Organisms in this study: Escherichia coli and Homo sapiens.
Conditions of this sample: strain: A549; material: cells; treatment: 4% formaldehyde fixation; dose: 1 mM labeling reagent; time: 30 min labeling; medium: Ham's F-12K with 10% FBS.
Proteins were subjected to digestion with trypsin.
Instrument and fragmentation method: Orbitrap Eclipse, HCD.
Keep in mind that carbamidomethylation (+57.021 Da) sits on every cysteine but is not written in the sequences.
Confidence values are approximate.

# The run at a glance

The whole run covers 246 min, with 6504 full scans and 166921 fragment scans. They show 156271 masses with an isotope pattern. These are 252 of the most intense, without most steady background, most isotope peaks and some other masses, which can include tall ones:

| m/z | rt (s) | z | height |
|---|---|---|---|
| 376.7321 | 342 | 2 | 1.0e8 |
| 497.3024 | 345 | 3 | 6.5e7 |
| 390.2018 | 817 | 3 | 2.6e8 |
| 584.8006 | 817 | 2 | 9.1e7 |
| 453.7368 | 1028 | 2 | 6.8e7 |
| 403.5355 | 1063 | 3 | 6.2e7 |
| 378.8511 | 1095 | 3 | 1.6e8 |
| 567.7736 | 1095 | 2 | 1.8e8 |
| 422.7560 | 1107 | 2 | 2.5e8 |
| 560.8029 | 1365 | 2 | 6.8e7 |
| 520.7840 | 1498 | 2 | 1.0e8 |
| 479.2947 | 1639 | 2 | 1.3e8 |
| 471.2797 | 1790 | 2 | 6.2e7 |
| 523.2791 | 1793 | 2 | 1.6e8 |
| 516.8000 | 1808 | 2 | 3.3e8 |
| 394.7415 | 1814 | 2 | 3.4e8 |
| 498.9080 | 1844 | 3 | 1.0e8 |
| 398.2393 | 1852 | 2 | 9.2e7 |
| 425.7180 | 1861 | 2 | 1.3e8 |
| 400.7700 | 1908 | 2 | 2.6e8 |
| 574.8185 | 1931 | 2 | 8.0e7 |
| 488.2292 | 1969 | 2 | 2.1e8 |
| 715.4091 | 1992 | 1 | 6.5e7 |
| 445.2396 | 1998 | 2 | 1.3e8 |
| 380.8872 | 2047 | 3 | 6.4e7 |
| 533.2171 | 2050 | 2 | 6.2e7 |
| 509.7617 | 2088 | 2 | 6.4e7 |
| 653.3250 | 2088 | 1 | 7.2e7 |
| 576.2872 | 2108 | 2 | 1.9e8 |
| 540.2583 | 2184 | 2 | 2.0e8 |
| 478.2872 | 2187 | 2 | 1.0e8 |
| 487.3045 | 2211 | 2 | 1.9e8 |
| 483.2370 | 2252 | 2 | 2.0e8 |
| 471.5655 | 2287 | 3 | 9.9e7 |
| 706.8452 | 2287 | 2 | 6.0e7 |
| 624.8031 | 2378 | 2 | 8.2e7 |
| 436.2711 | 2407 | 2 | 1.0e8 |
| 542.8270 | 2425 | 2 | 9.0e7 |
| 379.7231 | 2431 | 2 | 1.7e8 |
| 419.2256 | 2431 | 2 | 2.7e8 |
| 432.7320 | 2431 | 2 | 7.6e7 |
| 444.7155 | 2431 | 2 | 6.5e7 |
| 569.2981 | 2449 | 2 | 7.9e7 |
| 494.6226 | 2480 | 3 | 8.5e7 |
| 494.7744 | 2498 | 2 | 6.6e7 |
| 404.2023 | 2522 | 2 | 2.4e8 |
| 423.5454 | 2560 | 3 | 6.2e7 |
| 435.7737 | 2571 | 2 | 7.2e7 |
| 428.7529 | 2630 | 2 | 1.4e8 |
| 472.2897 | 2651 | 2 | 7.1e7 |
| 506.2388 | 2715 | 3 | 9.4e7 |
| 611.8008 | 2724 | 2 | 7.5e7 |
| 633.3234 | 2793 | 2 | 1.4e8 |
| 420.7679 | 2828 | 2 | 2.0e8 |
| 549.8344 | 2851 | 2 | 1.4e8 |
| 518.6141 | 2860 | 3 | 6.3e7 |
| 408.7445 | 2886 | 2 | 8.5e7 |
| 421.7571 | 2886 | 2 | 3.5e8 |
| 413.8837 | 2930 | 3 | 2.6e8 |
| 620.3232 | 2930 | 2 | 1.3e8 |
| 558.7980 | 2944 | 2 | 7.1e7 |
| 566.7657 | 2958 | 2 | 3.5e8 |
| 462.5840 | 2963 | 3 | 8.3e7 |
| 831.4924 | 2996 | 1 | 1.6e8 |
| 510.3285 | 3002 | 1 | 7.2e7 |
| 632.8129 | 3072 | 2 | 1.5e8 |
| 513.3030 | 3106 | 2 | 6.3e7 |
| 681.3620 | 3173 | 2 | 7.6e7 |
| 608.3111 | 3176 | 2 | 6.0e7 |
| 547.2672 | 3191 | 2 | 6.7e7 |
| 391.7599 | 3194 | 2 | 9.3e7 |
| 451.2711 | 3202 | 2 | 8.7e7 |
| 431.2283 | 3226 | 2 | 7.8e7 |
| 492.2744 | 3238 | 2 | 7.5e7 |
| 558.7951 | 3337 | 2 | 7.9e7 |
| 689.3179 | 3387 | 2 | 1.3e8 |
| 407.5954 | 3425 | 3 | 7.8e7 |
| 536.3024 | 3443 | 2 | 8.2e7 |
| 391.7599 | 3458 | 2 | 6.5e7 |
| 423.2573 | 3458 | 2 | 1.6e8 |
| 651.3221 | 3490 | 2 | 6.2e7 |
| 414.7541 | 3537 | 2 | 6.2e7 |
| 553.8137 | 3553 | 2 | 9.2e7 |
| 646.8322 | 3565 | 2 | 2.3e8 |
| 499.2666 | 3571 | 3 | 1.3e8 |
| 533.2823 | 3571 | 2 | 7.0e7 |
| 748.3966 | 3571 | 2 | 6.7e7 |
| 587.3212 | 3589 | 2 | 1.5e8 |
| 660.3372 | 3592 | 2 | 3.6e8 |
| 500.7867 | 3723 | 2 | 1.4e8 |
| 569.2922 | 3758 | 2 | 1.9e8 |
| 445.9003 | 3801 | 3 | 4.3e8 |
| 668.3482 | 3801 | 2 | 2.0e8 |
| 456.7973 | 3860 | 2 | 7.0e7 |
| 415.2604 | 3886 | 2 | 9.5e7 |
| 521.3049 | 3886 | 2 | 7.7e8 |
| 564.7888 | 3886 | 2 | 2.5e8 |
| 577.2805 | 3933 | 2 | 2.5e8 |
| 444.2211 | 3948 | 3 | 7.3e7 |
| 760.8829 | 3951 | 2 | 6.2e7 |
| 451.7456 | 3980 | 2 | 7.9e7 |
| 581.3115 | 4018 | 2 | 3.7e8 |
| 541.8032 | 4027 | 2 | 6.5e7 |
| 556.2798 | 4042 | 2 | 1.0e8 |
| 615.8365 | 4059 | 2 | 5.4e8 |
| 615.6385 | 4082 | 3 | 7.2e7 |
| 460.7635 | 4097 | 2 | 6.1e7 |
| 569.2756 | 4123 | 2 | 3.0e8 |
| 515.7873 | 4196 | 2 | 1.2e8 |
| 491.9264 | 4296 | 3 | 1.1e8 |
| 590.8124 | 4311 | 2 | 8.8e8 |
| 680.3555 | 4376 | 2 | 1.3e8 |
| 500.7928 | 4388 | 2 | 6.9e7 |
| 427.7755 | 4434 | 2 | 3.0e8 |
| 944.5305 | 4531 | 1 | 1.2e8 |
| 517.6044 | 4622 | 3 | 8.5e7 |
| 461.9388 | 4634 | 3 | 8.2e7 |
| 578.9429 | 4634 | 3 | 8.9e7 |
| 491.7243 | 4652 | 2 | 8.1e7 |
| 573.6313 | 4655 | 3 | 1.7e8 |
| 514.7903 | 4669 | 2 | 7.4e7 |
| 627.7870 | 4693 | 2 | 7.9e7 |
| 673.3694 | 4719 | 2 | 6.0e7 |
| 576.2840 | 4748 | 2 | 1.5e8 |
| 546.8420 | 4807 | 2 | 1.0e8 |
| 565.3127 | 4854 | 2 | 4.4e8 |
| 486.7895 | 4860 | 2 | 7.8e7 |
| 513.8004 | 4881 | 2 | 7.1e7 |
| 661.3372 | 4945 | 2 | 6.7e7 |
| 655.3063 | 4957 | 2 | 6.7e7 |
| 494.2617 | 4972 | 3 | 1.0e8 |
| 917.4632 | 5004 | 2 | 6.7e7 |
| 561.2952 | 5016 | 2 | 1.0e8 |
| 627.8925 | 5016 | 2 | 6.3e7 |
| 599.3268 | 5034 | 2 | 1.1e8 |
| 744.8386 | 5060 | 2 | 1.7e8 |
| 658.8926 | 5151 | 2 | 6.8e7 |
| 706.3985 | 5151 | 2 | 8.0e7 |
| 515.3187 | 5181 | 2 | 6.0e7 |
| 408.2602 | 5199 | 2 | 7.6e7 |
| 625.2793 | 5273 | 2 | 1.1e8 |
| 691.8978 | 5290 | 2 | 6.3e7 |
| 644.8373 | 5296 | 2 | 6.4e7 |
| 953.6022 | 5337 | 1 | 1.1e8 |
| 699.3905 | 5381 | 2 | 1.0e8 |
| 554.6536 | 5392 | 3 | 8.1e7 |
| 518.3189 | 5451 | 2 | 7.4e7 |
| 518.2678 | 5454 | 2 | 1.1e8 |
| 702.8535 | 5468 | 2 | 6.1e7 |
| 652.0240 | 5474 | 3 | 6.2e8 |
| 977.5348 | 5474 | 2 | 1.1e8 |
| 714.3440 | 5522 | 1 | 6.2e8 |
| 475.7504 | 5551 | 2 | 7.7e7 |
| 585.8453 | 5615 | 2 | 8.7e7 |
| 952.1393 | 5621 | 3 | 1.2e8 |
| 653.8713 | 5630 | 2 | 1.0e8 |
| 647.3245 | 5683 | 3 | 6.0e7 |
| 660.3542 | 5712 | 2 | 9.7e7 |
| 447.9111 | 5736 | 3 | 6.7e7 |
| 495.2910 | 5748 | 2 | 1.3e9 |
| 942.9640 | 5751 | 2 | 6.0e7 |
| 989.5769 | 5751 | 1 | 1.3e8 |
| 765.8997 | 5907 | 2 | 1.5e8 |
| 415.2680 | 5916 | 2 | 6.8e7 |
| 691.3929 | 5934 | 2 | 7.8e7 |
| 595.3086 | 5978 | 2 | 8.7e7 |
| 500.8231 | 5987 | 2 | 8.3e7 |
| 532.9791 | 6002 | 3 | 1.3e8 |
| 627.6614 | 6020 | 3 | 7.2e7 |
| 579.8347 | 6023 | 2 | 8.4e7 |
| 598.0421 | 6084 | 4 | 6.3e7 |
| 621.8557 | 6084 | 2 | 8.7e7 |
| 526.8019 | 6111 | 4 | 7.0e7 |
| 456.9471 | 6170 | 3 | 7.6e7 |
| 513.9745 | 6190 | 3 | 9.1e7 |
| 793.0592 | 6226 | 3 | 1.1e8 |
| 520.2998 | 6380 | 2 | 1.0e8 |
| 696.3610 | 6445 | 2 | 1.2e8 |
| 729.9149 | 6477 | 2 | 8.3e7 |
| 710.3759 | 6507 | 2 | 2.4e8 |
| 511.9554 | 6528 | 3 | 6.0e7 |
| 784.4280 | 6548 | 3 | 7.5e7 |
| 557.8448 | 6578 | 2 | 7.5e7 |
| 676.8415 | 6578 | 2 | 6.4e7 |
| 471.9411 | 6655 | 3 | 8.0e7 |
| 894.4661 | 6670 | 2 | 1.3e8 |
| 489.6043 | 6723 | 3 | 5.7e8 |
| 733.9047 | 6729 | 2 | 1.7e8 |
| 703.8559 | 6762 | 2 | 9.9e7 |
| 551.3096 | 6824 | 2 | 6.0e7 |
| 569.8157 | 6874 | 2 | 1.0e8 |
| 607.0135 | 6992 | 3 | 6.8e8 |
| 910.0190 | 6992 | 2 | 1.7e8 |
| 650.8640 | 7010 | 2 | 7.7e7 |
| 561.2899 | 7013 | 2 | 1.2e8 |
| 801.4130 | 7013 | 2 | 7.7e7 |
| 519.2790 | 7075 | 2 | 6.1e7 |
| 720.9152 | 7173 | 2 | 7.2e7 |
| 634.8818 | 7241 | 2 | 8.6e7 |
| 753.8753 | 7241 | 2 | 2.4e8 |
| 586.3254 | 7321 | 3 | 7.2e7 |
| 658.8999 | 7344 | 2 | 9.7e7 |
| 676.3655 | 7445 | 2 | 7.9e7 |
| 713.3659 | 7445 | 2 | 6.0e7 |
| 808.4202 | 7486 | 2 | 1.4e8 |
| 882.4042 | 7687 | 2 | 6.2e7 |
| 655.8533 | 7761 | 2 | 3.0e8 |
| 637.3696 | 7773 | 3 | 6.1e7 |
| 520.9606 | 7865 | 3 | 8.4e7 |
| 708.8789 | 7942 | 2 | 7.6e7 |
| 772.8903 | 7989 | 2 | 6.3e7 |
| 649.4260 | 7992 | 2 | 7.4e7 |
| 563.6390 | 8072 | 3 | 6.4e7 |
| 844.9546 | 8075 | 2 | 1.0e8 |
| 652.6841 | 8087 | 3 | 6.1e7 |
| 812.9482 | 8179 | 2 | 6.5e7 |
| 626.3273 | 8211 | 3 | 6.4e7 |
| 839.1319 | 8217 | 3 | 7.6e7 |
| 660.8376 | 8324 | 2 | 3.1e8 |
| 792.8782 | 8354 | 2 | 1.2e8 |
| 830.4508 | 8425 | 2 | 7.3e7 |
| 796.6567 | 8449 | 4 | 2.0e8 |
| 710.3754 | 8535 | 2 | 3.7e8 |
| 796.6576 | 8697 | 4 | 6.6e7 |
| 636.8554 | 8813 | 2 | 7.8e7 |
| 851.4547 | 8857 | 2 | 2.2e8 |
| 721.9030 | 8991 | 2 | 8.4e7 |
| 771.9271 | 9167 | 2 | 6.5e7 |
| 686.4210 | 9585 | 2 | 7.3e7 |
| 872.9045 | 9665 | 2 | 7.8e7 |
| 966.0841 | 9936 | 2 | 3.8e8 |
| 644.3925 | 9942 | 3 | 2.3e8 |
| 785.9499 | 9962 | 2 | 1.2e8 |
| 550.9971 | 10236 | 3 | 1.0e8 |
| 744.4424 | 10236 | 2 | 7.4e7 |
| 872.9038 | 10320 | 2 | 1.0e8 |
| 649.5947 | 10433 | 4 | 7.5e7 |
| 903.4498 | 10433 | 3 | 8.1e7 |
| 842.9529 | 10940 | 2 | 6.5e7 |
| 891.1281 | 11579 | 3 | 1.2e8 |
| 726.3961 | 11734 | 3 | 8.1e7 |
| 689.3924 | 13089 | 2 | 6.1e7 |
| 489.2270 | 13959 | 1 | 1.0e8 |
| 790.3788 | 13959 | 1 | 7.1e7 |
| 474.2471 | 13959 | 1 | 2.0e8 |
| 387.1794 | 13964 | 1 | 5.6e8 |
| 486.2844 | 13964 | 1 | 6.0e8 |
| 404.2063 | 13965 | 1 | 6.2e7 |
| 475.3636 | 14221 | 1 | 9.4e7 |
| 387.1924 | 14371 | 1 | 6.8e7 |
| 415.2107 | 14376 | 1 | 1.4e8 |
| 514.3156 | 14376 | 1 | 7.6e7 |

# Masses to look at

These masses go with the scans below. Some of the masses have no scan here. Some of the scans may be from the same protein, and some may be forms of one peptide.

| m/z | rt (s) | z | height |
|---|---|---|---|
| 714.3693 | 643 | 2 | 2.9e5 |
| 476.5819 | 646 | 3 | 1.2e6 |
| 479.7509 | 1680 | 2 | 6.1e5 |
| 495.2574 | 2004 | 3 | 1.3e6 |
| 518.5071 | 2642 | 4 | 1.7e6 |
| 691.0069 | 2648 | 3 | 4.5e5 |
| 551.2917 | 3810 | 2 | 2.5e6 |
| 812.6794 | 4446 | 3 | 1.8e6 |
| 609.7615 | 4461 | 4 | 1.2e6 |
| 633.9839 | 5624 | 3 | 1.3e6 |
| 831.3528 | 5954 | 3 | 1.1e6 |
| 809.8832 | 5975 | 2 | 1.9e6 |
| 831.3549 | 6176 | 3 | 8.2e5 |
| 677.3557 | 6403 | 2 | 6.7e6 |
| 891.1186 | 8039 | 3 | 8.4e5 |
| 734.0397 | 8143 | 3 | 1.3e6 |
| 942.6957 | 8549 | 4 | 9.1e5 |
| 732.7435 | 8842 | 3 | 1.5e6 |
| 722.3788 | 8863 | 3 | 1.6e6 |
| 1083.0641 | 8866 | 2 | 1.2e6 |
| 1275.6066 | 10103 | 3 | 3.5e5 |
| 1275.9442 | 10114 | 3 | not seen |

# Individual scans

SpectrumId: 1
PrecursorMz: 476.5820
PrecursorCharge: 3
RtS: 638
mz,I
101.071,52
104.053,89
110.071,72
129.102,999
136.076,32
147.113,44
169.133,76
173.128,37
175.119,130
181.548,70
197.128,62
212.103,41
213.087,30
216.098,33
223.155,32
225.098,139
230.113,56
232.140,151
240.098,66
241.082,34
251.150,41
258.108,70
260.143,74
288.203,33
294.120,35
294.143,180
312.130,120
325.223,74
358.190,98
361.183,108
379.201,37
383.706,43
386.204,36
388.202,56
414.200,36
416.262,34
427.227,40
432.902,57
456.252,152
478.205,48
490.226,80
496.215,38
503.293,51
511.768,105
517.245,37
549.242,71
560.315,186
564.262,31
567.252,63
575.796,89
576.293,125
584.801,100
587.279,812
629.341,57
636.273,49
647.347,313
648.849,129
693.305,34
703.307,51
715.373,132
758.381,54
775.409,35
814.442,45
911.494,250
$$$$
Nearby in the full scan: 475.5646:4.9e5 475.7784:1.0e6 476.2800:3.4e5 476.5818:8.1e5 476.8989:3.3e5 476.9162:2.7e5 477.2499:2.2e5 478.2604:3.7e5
Proposed sequence: MKQEPVKPEEGR [99%]
Source protein: Transforming protein RhoA (RHOA, P61586)
Peak assignments: y5 587.279; y8 911.494; y5++ 294.143; y8++ 456.252; y2 232.140; y6 715.373; y1 175.119; y11++ 648.849; y10-NH3++ 576.293; y3 361.183; y9-H2O++ 511.768; y10++ 584.801; y6++ 358.190; immonium M 104.053; y10-H2O++ 575.796; y4 490.226; int(PV-CO) 169.133; int(PVK) 325.223; b2 260.143; int(QE) 258.108; int(QE-H2O) 240.098; int(PV) 197.128; y11+++ 432.902; b3 388.202; int(QE-CO) 230.113; immonium Q 101.071; y7 814.442; b4 517.245; int(KQE) 386.204
Another precursor seems to contribute: SHSPSASQSGSQLR, 3+, precursor 476.90. Ions: b2 225.098; y2 288.203; b3 312.130; y3 416.262; b5 496.215; y4 503.293; y5 560.315; b6 567.252; y6 647.347; y7 775.409

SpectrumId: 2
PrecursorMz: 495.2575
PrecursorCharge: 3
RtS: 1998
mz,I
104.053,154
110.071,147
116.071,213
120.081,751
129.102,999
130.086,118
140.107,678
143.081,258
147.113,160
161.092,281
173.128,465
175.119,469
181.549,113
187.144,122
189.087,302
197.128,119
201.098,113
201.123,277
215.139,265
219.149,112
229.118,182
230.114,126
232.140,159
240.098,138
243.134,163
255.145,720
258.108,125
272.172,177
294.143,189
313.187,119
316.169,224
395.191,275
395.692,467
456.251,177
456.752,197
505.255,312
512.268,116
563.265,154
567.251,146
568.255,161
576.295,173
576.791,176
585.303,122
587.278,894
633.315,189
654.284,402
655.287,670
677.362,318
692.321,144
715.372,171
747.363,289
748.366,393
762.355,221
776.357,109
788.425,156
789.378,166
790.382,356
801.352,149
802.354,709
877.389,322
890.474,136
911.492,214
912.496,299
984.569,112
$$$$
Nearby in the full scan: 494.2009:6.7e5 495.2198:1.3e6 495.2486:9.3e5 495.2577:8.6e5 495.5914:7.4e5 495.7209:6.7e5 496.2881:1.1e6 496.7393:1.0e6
Compared with scan 1, the neutral mass is about 56.03 Da heavier. Shared peaks include scan 1's y1, y2, y5, y5++, y6, y8 and y8++. Moved by the same mass: scan 1's b2 to 316.169.
Proposed sequence: MK[Propionyl]QEPVKPEEGR [90%]
Source protein: Transforming protein RhoA (RHOA, P61586)
Peak assignments: y5 587.278; y1 175.119; b2 316.169; y8 911.492; y8++ iso1 456.752; y5++ 294.143; y8++ 456.251; y6 715.372; y2 232.140; immonium M 104.053

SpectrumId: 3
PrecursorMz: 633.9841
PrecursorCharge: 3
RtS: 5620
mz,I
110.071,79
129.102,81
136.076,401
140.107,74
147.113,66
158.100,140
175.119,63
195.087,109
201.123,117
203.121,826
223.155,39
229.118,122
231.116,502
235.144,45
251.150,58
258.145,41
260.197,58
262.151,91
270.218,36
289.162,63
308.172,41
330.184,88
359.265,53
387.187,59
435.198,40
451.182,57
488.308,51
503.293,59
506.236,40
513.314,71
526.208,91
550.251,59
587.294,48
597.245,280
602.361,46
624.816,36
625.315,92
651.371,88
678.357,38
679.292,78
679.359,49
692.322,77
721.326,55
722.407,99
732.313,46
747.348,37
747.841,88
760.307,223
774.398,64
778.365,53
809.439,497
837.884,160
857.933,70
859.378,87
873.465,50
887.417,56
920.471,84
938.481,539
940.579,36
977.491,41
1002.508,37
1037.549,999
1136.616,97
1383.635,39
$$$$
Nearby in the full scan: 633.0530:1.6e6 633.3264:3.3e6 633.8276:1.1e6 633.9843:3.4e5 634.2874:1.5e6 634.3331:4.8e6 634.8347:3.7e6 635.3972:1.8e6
Proposed sequence: no confident match

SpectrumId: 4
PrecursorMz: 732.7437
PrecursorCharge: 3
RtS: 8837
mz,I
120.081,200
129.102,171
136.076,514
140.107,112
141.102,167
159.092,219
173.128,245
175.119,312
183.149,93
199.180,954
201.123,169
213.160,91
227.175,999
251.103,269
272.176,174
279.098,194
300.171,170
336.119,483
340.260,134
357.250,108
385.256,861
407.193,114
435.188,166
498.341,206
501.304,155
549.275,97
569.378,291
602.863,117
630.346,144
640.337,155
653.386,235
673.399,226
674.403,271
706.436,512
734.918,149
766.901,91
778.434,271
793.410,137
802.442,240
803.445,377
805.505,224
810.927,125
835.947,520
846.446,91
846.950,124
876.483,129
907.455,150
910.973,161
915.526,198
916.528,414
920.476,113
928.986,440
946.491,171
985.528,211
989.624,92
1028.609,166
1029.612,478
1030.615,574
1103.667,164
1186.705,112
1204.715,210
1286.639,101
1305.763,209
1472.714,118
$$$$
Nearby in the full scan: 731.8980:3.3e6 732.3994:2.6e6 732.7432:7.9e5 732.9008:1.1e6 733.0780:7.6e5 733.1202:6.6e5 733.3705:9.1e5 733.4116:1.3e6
Proposed sequence: LIIWDSYTTNK[Propionyl]VHAIPLR [90%]
Source protein: Guanine nucleotide-binding protein G(I)/G(S)/G(T) subunit beta-1 (GNB1, P62873) (or a close relative)
Peak assignments: b2 227.175; a2 199.180; y3 385.256; y14++ 835.947; immonium Y 136.076; y6 706.436; y15++ 928.986; y1 175.119; y5 569.378; y13++ 778.434; int(SY) 251.103; y11++ 653.386; y7 805.505; immonium W 159.092; y16++ 985.528; y10 1204.715; y11 1305.763; y4 498.341; int(IW-CO) 272.176; int(IW) 300.171; y9 1103.667; y12++ 734.918; b3 340.260; y10++ 602.863; y15-NH3++ 920.476; y10-H2O 1186.705; y8 989.624

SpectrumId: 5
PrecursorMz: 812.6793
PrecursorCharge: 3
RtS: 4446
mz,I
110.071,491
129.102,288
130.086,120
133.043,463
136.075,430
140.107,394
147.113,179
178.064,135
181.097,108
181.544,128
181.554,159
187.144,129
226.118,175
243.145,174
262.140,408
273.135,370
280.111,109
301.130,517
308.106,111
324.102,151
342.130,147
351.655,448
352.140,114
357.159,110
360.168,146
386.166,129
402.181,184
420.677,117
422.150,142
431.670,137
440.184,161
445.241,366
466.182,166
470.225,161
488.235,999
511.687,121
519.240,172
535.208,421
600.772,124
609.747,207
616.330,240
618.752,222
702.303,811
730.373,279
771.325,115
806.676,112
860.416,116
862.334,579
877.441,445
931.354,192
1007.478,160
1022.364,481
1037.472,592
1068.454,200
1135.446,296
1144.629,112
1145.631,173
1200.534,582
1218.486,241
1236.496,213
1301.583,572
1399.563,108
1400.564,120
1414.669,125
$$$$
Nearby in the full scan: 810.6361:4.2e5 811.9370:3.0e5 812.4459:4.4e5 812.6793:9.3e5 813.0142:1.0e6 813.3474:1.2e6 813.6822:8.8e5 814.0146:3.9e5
Proposed sequence: HYCGK[Propionyl]CCLTYCFNKPEDK [90%]
Source protein: Ubiquitin-ribosomal protein eS31 fusion protein (RPS27A, P62979)
Peak assignments: y4 488.235; b5 702.303; y8 1037.472; y9 1200.534; b6 862.334; y10 1301.583; b2 301.130; immonium H 110.071; b7 1022.364; immonium C(cam) 133.043; b5++ 351.655; y7 877.441; immonium Y 136.075; y2 262.140; a2 273.135; b8 1135.446; y1-H2O 129.102; y6 730.373; b9-H2O 1218.486; y5 616.330; b9++ 618.752; b9 1236.496; b9-H2O++ 609.747; y16++ 1068.454; int(CGK[Propionyl]) 402.181; y1 147.113; int(NK) 243.145; y8++ 519.240; y4-H2O 470.225; int(YC) 324.102; int(PED) 342.130; int(CFN) 422.150; b6++ 431.670; y11 1414.669; y9++ 600.772; b7++ 511.687; y1-NH3 130.086; b10 iso1 1400.564; y7-NH3 860.416; parent-H2O+++ 806.676; int(CF) 308.106; int(CF-CO) 280.111; b10 1399.563

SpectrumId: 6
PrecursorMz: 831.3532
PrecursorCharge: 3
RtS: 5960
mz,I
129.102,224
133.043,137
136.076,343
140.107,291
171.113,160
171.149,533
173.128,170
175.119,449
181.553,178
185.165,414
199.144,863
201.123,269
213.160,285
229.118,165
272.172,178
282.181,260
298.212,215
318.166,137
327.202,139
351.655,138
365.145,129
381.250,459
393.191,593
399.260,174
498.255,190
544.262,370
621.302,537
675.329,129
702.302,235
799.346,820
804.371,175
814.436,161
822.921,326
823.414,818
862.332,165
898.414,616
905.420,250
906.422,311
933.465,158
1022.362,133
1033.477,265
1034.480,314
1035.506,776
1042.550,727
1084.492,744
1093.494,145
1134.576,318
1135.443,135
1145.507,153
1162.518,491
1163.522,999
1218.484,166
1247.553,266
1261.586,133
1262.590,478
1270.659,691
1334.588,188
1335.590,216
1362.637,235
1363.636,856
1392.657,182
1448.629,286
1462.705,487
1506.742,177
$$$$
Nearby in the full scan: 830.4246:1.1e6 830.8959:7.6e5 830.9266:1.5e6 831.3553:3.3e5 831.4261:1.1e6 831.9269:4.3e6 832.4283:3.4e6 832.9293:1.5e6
Proposed sequence: unknown

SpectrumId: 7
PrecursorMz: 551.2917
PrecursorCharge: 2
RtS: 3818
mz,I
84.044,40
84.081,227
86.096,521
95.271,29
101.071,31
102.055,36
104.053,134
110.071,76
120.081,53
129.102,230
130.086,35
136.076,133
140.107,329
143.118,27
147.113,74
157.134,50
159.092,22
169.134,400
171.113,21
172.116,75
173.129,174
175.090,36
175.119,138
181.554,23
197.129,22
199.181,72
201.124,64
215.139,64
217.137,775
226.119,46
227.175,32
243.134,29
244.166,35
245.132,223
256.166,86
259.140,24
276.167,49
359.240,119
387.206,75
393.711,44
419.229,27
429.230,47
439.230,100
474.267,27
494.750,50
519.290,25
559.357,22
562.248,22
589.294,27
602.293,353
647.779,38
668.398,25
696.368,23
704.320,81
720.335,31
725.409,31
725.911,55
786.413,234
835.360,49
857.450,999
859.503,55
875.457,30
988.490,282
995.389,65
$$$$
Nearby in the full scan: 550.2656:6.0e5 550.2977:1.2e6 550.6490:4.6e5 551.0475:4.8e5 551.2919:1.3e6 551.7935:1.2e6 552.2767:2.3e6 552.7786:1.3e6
Proposed sequence: IMAK[Propionyl]YYTR [90%]
Source protein: 26S proteasome non-ATPase regulatory subunit 12 (PSMD12, O00232)
Peak assignments: y6 857.450; a2 217.137; immonium L/I 86.096; y4 602.293; y7 988.490; y5 786.413; b2 245.132; y1 175.119; immonium M 104.053; immonium Y 136.076; y3 439.230; int(AK[Propionyl]) 256.166; int(MAK[Propionyl]) 387.206; y7++ 494.750; y2 276.167; y6++ 429.230; y5++ 393.711; int(AK[Propionyl]Y) 419.229; y2-NH3 259.140

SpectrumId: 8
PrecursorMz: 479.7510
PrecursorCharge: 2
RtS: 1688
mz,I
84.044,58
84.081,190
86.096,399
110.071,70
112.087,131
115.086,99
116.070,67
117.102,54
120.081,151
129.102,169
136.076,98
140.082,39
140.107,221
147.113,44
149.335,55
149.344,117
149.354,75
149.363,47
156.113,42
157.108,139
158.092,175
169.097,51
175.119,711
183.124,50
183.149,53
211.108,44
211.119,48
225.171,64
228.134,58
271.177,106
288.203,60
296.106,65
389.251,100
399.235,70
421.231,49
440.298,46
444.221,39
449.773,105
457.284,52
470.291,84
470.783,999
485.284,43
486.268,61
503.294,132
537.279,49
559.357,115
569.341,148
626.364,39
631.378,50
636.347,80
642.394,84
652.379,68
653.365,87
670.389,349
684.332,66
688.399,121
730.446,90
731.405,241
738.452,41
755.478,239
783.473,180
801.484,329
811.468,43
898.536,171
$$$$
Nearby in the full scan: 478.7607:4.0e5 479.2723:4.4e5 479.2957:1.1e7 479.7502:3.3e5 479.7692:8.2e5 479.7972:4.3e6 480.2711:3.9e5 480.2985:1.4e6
Proposed sequence: QNPTETLR [85%]; else something unlisted [15%]
Source protein: Serine/threonine-protein phosphatase 4 regulatory subunit 4 (PPP4R4, Q6NUP7)
Peak assignments: y1 175.119; immonium L/I 86.096; y1-NH3 158.092; y1-H2O 157.108; immonium R-NH3 112.087; y2-NH3 271.177; y3 389.251; y2 288.203; immonium E-H2O 84.044
Another precursor seems to contribute: LRESLALR, 2+, precursor 479.29. Ions: b3 399.235; b4 486.268; y5 559.357; b6 670.389; y6 688.399; b7 783.473

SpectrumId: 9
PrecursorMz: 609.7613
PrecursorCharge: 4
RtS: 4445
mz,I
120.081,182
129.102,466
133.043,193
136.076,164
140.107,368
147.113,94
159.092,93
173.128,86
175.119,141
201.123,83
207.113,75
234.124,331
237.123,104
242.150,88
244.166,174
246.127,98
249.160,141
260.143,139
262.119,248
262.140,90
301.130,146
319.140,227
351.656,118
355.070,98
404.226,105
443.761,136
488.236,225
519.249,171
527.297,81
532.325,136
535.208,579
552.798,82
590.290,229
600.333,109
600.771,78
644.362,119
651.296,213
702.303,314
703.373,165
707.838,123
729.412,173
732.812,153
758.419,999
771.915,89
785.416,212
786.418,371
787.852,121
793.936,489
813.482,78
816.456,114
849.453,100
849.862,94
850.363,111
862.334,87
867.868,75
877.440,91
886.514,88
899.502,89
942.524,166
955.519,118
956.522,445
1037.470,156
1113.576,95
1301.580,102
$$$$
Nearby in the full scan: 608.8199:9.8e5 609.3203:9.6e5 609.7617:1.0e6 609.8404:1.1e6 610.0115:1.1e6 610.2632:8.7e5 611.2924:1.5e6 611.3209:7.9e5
Same neutral mass as scan 5, in a different charge state and at about the same time. Recurring here: that scan's b6, y1, y2, y4, y7, y8, y9++ and y10.
Proposed sequence: HYCGK[Propionyl]CCLTYCFNKPEDK [90%]
Source protein: Ubiquitin-ribosomal protein eS31 fusion protein (RPS27A, P62979)
Peak assignments: y1-H2O 129.102; b5 702.303; y4 488.236; y10++ 651.296; immonium C(cam) 133.043; immonium F 120.081; immonium Y 136.076; y8 1037.470; b2 301.130; y11++ 707.838; y12++ 787.852; b5++ 351.656; y10 1301.580; y1 147.113; y7 877.440; y2 262.140; b6 862.334; y9++ 600.771; y13++ 867.868

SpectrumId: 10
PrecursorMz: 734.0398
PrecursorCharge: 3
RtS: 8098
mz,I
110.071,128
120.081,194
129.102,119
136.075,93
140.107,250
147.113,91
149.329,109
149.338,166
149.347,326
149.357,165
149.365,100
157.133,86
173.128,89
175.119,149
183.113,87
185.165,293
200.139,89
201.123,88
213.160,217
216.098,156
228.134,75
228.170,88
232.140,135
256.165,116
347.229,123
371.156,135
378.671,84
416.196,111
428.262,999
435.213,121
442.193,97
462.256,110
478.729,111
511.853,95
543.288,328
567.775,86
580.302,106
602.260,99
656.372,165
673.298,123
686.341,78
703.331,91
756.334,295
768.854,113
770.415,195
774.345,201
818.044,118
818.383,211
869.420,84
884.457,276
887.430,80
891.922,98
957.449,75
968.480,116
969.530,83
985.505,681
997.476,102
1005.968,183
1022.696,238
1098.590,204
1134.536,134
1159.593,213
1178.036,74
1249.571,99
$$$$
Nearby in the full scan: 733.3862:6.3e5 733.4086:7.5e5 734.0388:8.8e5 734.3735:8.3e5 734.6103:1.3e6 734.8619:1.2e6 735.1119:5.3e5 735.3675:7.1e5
Proposed sequence: K[Propionyl]ACADATLSQITNNIDPVGR [65%]; else [Propionyl]-KACADATLSQITNNIDPVGR [20%]; else something unlisted [15%]
Source protein: Guanine nucleotide-binding protein G(I)/G(S)/G(T) subunit beta-1 (GNB1, P62873)
Peak assignments, assuming the first: y4 428.262; y9 985.505; y5 543.288; b7-H2O 756.334; y8 884.457; y10 1098.590; b7 774.345; y7 770.415; y6 656.372; int(SQ) 216.098; y1 175.119; y2 232.140; b6 673.298; b8-H2O++ 435.213; b2 256.165; y9-NH3 968.480; b3 416.196; b9-H2O++ 478.729; b5 602.260; int(LS-CO) 173.128; int(NI-CO) 200.139; a2 228.170; int(LS) 201.123; int(LS-H2O) 183.113; a1 157.133; b7-H2O++ 378.671; b8-H2O 869.420; b8 887.430; int(NI) 228.134

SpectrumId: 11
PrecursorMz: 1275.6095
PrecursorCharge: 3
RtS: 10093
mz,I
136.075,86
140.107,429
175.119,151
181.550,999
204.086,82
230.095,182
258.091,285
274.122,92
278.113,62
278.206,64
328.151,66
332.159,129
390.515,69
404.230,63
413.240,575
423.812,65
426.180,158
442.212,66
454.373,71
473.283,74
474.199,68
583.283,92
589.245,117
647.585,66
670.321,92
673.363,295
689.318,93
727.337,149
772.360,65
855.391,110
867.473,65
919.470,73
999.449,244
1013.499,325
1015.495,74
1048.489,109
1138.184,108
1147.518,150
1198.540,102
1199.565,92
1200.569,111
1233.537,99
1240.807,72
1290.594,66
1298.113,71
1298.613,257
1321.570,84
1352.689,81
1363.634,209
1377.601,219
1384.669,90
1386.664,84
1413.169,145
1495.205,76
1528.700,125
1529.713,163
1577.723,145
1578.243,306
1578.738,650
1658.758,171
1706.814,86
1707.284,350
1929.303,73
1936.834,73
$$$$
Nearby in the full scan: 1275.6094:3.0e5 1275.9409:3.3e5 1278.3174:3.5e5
Proposed sequence: LDK[Propionyl]PCPAYVEPMTVVCHLEGSGQWPQDAEAVQR via the M+1 peak [40%]; else something unlisted [60%]
Source protein: Nucleolar protein 6 (NOL6, Q9H6R4), if the peptide is right
Peak assignments: b3 413.240; y9 1013.499; y6 673.363; y23++ iso1 1298.613; y14 iso1 1529.713; int(PCPA) 426.180; y1 175.119; y13-H2O++ 727.337; y28++ 1577.723; int(PAY) 332.159; y14 1528.700; int(PCPAY) 589.245; y10 iso1 1200.569; b5 670.321; y10 1199.565; y12 1384.669; immonium Y 136.075; y4 473.283; y23++ 1298.113; int(K[Propionyl]PC) 442.212

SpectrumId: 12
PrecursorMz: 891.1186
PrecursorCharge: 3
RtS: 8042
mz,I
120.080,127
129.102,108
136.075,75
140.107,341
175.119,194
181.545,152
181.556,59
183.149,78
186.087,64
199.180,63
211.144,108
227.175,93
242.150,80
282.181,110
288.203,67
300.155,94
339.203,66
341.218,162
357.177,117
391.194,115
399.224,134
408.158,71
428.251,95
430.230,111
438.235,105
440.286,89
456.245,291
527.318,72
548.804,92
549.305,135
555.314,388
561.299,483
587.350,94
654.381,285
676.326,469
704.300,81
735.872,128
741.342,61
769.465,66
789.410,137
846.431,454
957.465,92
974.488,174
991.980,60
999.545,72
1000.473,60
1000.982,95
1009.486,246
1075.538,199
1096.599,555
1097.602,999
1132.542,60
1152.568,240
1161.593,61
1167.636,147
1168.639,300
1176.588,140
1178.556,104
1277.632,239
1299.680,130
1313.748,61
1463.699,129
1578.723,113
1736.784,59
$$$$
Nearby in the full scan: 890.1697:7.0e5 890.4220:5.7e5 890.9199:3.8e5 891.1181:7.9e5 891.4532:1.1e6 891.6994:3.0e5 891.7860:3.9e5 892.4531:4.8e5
Proposed sequence: VDK[Propionyl]GVVPLAGTDGETTTQGLDGLSER [90%]
Source protein: Fructose-bisphosphate aldolase C (ALDOC, P09972)
Peak assignments: y5 561.299; y6 676.326; y8 846.431; b5 555.314; b4 456.245; b6 654.381; y20++ 1009.486; y12 1277.632; y10 1075.538; y1 175.119; y9 974.488; int(K[Propionyl]GV) 341.218; y11 1176.588; y7 789.410; b3 399.224; y14 1463.699; int(DK[Propionyl]G) 357.177; y3 391.194; y15 1578.723; int(PLA) 282.181; int(PL) 211.144; b4-H2O 438.235; y20-NH3++ 1000.982; a4 428.251; int(DK[Propionyl]) 300.155; y9-NH3 957.465; int(K[Propionyl]GVV) 440.286; int(K[Propionyl]G) 242.150; int(PL-CO) 183.149; a5 527.318; int(PLAG) 339.203; int(QG) 186.087; y20-H2O++ 1000.473; y17 1736.784

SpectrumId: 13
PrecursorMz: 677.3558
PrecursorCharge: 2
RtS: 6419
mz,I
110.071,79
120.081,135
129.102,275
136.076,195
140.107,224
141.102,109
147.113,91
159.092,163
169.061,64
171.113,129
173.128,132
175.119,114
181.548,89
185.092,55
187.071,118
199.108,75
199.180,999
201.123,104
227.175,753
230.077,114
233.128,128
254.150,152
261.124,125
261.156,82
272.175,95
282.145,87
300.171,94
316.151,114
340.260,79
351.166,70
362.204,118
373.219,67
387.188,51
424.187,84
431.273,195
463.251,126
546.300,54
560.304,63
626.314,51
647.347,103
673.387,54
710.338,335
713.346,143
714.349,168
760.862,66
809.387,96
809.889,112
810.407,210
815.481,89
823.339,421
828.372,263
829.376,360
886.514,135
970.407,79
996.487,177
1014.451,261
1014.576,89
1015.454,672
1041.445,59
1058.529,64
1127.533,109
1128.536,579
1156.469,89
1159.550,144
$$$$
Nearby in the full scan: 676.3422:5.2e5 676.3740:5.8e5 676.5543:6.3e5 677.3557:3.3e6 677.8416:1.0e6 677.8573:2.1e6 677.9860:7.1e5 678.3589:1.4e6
Relative to scan 4, this peptide measures about 842.51 Da lighter. Recurring here: scan 4's b2 and b3. Shifted by that mass: scan 4's y8 to 147.113 (y1 here), y9 to 261.156 (y2 here), y10 to 362.204 (y3 here), y11 to 463.251 (y4 here).
Proposed sequence: LIIWDSYTTNK [99%]
Source protein: Guanine nucleotide-binding protein G(I)/G(S)/G(T) subunit beta-1 (GNB1, P62873) (or a close relative)
Peak assignments: a2 199.180; b2 227.175; y1-H2O 129.102; y7 828.372; y8 1014.451; immonium Y 136.076; immonium W 159.092; y6 713.346; y4 463.251; y3 362.204; y9 1127.533; y1 147.113; y2 261.156; b3 340.260; y5 626.314
Another precursor seems to contribute: EGIDPTPYYWYTDQRK, 3+, precursor 677.99. Ions: b2 187.071; y3 431.273; y4 546.300; y5 647.347; b7 710.338; y6 810.407; y7 996.487; y8 1159.550

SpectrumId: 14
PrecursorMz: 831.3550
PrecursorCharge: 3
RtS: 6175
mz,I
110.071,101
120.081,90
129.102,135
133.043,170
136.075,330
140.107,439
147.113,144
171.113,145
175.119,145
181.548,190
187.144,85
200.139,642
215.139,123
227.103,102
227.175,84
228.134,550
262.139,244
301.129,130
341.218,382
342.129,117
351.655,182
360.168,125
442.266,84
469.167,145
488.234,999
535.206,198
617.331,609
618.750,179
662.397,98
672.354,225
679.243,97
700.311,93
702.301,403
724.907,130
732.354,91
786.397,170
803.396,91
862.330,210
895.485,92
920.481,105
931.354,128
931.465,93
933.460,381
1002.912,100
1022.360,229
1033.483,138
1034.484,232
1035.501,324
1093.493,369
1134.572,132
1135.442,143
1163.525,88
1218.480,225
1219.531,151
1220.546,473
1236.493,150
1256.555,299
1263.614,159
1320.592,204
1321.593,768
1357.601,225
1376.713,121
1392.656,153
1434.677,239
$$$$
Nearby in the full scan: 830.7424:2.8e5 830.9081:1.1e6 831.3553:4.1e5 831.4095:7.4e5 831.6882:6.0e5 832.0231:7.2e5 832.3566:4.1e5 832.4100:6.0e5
Relative to scan 9, this peptide measures about 56.03 Da heavier. Recurring here: scan 9's b2, b5, b5++, b6, y1, y2 and y4. Shifted by that mass: scan 9's y7 to 933.460, y8 to 1093.493, y10 to 1357.601.
Proposed sequence: HYCGK[Propionyl]CCLTYCFNK[Propionyl]PEDK [90%]
Source protein: Ubiquitin-ribosomal protein eS31 fusion protein (RPS27A, P62979)
Peak assignments: y4 488.234; b5 702.301; y7 933.460; y8 1093.493; immonium Y 136.075; y9 1256.555; y2 262.139; b7 1022.360; y5 672.354; y10 1357.601; b9-H2O 1218.480; b6 862.330; b5++ 351.655; b9++ 618.750; y6 786.397; immonium C(cam) 133.043; b9 1236.493; y1 147.113; b8 1135.442; y1-H2O 129.102; b2 301.129; int(PED) 342.129; immonium H 110.071; b14++ 1002.912; immonium F 120.081

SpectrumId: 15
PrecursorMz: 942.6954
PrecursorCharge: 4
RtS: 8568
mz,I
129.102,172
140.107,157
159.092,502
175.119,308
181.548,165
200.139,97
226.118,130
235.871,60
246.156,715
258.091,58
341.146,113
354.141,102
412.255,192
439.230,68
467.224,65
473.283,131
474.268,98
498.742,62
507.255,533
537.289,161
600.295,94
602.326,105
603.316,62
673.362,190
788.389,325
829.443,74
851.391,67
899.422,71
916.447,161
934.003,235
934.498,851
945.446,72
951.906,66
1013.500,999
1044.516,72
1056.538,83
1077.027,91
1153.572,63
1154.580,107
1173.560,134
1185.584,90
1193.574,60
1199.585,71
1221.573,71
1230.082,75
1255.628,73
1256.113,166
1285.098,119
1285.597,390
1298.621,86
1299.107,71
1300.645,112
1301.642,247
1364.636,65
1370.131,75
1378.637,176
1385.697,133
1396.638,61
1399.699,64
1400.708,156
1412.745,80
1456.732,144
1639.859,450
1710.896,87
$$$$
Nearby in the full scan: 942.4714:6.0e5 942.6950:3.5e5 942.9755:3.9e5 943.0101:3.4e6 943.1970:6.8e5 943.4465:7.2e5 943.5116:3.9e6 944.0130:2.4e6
Proposed sequence: LDKPCPAYVEPMTVVCHLEGSGQWPQDAEAVQR [90%]
Source protein: Nucleolar protein 6 (NOL6, Q9H6R4)
Peak assignments: y9 1013.500; y9++ 507.255; immonium W 159.092; y7 788.389; y1 175.119; y6 673.362; y8 916.447; b10 1173.560; y4 473.283; b23++ 1285.098; int(PQD) 341.146; y5 602.326; y10++ 600.295; b8 945.446; b9 1044.516; y8-NH3 899.422; y10 1199.585; y9-NH3++ 498.742

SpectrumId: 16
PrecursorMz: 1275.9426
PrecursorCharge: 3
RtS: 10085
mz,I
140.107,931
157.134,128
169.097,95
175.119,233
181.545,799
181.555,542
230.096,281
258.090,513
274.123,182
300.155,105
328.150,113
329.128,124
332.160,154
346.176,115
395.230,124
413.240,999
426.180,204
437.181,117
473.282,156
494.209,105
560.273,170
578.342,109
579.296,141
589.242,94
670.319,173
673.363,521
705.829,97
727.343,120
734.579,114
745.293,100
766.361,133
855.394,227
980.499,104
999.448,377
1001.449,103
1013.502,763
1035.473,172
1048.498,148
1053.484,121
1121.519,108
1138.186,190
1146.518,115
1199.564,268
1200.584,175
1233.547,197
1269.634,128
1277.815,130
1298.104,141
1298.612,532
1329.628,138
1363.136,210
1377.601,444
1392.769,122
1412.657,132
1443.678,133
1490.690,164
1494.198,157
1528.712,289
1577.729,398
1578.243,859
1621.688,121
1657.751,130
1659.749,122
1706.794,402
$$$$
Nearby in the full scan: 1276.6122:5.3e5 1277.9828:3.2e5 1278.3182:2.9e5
Proposed sequence: LDK[Propionyl]PCPAYVEPMTVVCHLEGSGQWPQDAEAVQR via the M+2 peak [40%]; else something unlisted [60%]
Source protein: Nucleolar protein 6 (NOL6, Q9H6R4), if the peptide is right
Peak assignments: b3 413.240; y28++ iso1 1578.243; y9 1013.502; y23++ iso1 1298.612; y6 673.363; y28++ 1577.729; y14 1528.712; y10 1199.564; y1 175.119; int(PCPA) 426.180; b5 670.319; int(PAYVE) 560.273; y4 473.282; int(PAY) 332.160; y23++ 1298.104; y15 1657.751; b3-H2O 395.230; int(CPA) 329.128; y13-H2O++ 727.343; int(LEG) 300.155; int(PCPAY) 589.242

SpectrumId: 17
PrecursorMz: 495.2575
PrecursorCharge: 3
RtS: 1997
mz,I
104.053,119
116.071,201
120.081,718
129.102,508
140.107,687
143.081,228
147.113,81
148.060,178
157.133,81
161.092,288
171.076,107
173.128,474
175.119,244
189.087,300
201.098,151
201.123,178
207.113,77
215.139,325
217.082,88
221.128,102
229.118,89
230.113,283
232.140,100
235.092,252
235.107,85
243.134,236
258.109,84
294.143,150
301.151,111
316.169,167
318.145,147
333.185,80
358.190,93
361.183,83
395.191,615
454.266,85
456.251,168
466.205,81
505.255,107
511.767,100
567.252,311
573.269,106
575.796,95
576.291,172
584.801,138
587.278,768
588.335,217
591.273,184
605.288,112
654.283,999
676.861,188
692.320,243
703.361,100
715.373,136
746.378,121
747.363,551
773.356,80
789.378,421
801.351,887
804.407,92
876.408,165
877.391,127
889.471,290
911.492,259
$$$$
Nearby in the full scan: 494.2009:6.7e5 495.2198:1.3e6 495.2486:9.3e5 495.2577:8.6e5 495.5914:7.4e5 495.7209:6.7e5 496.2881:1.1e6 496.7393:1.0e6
The same precursor as scan 2 and at about the same time. The peaks in common include that scan's b2, y1, y2, y5, y5++, y6, y8 and y8++.
Proposed sequence: MK[Propionyl]QEPVKPEEGR [90%]
Source protein: Transforming protein RhoA (RHOA, P61586)
Peak assignments: y5 587.278; y8 911.492; y1 175.119; y11++ 676.861; y10-NH3++ 576.291; y8++ 456.251; b2 316.169; y5++ 294.143; y10++ 584.801; y6 715.373; immonium M 104.053; b4 573.269; y9-H2O++ 511.767; y2 232.140; y10-H2O++ 575.796; y6++ 358.190; int(EPVK) 454.266; y3 361.183

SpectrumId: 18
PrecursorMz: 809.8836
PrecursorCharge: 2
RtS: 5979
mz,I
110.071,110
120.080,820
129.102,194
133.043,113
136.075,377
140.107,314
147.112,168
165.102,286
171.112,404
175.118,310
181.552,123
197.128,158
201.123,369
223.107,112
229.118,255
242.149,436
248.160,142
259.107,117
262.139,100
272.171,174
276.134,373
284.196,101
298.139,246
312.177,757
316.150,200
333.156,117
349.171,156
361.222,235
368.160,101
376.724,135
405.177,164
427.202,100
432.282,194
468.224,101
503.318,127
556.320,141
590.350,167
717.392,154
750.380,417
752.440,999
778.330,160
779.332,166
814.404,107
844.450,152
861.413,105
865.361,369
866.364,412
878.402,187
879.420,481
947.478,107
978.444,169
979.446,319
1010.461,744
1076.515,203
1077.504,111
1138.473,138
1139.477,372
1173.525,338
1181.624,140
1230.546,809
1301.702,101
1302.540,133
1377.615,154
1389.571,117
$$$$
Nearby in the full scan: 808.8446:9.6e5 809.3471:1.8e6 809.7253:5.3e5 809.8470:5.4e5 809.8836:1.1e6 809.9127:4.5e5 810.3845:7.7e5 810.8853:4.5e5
Proposed sequence: IGAFGYMECSAK[Propionyl]TK [90%]
Source protein: Transforming protein RhoA (RHOA, P61586)
Peak assignments: immonium F 120.080; y10 1230.546; y8 1010.461; y7 879.420; b3 242.149; y6 750.380; b2 171.112; immonium Y 136.075; int(GAF) 276.134; y9 1173.525; y3 432.282; y1-H2O 129.102; y1 147.112; y5 590.350; y11 1377.615; y2 248.160; y4 503.318; int(GAFG) 333.156; immonium C(cam) 133.043; y7-H2O 861.413; int(FGY) 368.160

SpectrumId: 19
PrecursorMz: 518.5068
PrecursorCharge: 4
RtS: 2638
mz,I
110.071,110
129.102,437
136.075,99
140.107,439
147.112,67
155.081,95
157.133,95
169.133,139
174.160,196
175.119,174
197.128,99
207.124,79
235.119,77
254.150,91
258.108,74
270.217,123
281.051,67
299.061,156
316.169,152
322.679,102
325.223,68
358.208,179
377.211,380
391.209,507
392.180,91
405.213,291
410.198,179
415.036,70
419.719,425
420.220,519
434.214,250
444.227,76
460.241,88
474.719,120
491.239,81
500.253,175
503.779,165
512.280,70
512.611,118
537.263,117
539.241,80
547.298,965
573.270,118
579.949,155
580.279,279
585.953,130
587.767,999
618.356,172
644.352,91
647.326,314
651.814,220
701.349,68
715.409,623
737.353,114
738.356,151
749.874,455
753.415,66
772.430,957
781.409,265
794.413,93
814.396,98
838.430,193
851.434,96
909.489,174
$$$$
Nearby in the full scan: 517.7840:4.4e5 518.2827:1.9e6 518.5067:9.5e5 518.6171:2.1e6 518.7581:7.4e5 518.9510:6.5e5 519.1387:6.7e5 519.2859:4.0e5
Compared with scan 2, the neutral mass is about 587.25 Da heavier. Recurring here: that scan's b2 and y1. Shifted by that mass, divided by the ion's charge: that scan's y5++ to 587.767 (y10++ here), y8++ to 749.874 (y13++ here).
Proposed sequence: MK[Propionyl]QEPVKPEEGRDMANR [90%]
Source protein: Transforming protein RhoA (RHOA, P61586)
Peak assignments: y10++ 587.767; y13++ 749.874; y16+++ 647.326; y11++ 651.814; y7++ 410.198; y13+++ 500.253; y1 175.119; b2 316.169; y15+++ 585.953; y8++ 474.719; b4 573.270; y14++ 814.396; y10+++ 392.180; y4 491.239; y9++ 539.241; b3 444.227; int(PVK) 325.223; y12++ 701.349

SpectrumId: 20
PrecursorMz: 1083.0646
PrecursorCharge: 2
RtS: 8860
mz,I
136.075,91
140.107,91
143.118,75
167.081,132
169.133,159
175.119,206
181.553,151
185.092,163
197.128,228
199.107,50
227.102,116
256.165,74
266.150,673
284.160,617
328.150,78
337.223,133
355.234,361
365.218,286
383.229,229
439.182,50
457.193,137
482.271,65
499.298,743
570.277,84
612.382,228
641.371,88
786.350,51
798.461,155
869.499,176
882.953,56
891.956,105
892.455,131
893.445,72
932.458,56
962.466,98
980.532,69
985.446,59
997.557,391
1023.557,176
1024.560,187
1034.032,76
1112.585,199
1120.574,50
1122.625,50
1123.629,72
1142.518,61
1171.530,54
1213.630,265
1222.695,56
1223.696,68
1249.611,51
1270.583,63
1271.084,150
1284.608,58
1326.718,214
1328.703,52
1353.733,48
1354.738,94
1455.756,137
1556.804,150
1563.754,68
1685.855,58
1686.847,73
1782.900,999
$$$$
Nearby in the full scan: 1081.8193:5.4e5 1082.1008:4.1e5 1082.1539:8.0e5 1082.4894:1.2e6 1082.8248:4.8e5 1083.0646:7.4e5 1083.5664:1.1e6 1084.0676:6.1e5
Proposed sequence: VPSVPETELTDQAWLPAGVR [99%]
Source protein: Nucleolar protein 6 (NOL6, Q9H6R4)
Peak assignments: y16 1782.900; y5 499.298; b3-H2O 266.150; b3 284.160; y9 997.557; a4 355.234; b4-H2O 365.218; y11 1213.630; b4 383.229; b2 197.128; y6 612.382; y12 1326.718; y1 175.119; y10 1112.585; y8 869.499; int(PS) 185.092; a2 169.133; y7 798.461; y14 1556.804; y13 1455.756; int(PETE) 457.193; int(PS-H2O) 167.081; y16++ iso1 892.455; int(PE) 227.102; y16++ 891.956; int(PETEL) 570.277; int(PET) 328.150; a3 256.165; y15 iso1 1686.847; y9-NH3 980.532; y5-NH3 482.271; y15 1685.855; y16-H2O++ 882.953; int(PE-CO) 199.107

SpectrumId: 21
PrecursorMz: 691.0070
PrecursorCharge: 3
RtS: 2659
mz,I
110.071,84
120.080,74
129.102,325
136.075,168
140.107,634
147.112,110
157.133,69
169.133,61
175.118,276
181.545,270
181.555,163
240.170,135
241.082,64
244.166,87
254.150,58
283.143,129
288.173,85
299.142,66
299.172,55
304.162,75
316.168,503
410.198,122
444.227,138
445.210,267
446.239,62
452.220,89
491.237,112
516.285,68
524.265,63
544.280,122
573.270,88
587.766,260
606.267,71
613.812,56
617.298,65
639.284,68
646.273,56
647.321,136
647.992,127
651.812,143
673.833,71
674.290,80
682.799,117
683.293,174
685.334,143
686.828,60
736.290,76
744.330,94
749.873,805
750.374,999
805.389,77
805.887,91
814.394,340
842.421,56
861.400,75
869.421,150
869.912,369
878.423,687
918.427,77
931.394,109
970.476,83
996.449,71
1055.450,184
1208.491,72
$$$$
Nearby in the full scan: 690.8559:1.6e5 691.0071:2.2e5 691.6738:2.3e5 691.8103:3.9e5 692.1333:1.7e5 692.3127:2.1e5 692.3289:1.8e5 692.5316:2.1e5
The same neutral mass as scan 19, at another charge and at about the same time. The peaks in common include that scan's y1, y4, y7++, y10++, y11++, y13++, y14++ and y16+++.
Proposed sequence: MK[Propionyl]QEPVKPEEGRDMANR [90%]
Source protein: Transforming protein RhoA (RHOA, P61586)
Peak assignments: y13++ iso1 750.374; y13++ 749.873; y15++ 878.423; b2 316.168; y15-NH3++ 869.912; y14++ 814.394; y1 175.118; y10++ 587.766; y15-H2O++ 869.421; y11++ 651.812; parent-NH3+++ 685.334; b3 444.227; y16+++ 647.321; y7++ 410.198; y4 491.237; y8-NH3 931.394; y14-NH3++ 805.887; b4 573.270; a2 288.173; y16++ 970.476; y14-H2O++ 805.389; y5 606.267; b2-NH3 299.142

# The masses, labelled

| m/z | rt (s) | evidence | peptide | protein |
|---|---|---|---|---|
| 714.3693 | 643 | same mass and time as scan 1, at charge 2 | MKQEPVKPEEGR | RHOA |
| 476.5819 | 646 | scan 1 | MKQEPVKPEEGR | RHOA |
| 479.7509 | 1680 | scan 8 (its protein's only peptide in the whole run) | QNPTETLR | PPP4R4 (rests on one peptide) |
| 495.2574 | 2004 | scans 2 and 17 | MK[Propionyl]QEPVKPEEGR | RHOA |
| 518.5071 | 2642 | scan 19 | MK[Propionyl]QEPVKPEEGRDMANR | RHOA |
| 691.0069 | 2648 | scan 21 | MK[Propionyl]QEPVKPEEGRDMANR | RHOA |
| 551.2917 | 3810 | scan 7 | IMAK[Propionyl]YYTR | PSMD12 |
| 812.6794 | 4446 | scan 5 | HYCGK[Propionyl]CCLTYCFNKPEDK | RPS27A |
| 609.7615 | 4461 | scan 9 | HYCGK[Propionyl]CCLTYCFNKPEDK | RPS27A |
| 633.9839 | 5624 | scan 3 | not assigned | - |
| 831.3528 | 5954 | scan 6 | not assigned | - |
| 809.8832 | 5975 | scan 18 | IGAFGYMECSAK[Propionyl]TK | RHOA |
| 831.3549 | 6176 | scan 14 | HYCGK[Propionyl]CCLTYCFNK[Propionyl]PEDK | RPS27A |
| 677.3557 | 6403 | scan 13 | LIIWDSYTTNK | GNB1 (or a close relative) |
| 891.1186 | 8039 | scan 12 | VDK[Propionyl]GVVPLAGTDGETTTQGLDGLSER | ALDOC |
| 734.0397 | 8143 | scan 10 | K[Propionyl]ACADATLSQITNNIDPVGR (site uncertain) | GNB1 |
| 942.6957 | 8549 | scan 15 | LDKPCPAYVEPMTVVCHLEGSGQWPQDAEAVQR | NOL6 |
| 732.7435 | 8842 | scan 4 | LIIWDSYTTNK[Propionyl]VHAIPLR | GNB1 (or a close relative) |
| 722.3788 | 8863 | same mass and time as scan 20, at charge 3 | VPSVPETELTDQAWLPAGVR | NOL6 |
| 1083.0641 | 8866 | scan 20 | VPSVPETELTDQAWLPAGVR | NOL6 |
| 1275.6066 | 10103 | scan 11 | LDK[Propionyl]PCPAYVEPMTVVCHLEGSGQWPQDAEAVQR via the M+1 peak (only a guess) | NOL6, if the peptide is right |
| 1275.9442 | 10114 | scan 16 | LDK[Propionyl]PCPAYVEPMTVVCHLEGSGQWPQDAEAVQR via the M+2 peak (only a guess) | NOL6, if the peptide is right |

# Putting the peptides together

- Scans 1, 2, 17, 18, 19 and 21: 3 peptides of Transforming protein RhoA (RHOA, P61586). These scans cover residues 134-164 of its 193 residues.
- Scans 4, 10 and 13: 3 peptides of Guanine nucleotide-binding protein G(I)/G(S)/G(T) subunit beta-1 (GNB1, P62873). These scans cover residues 23-42 and 79-96 of its 340 residues. 2 of the peptides could also come from a close relative.
- Scans 15 and 20: 2 peptides of Nucleolar protein 6 (NOL6, Q9H6R4). These scans cover residues 119-138 and 724-756 of its 1146 residues. Scans 11 and 16 may belong here too.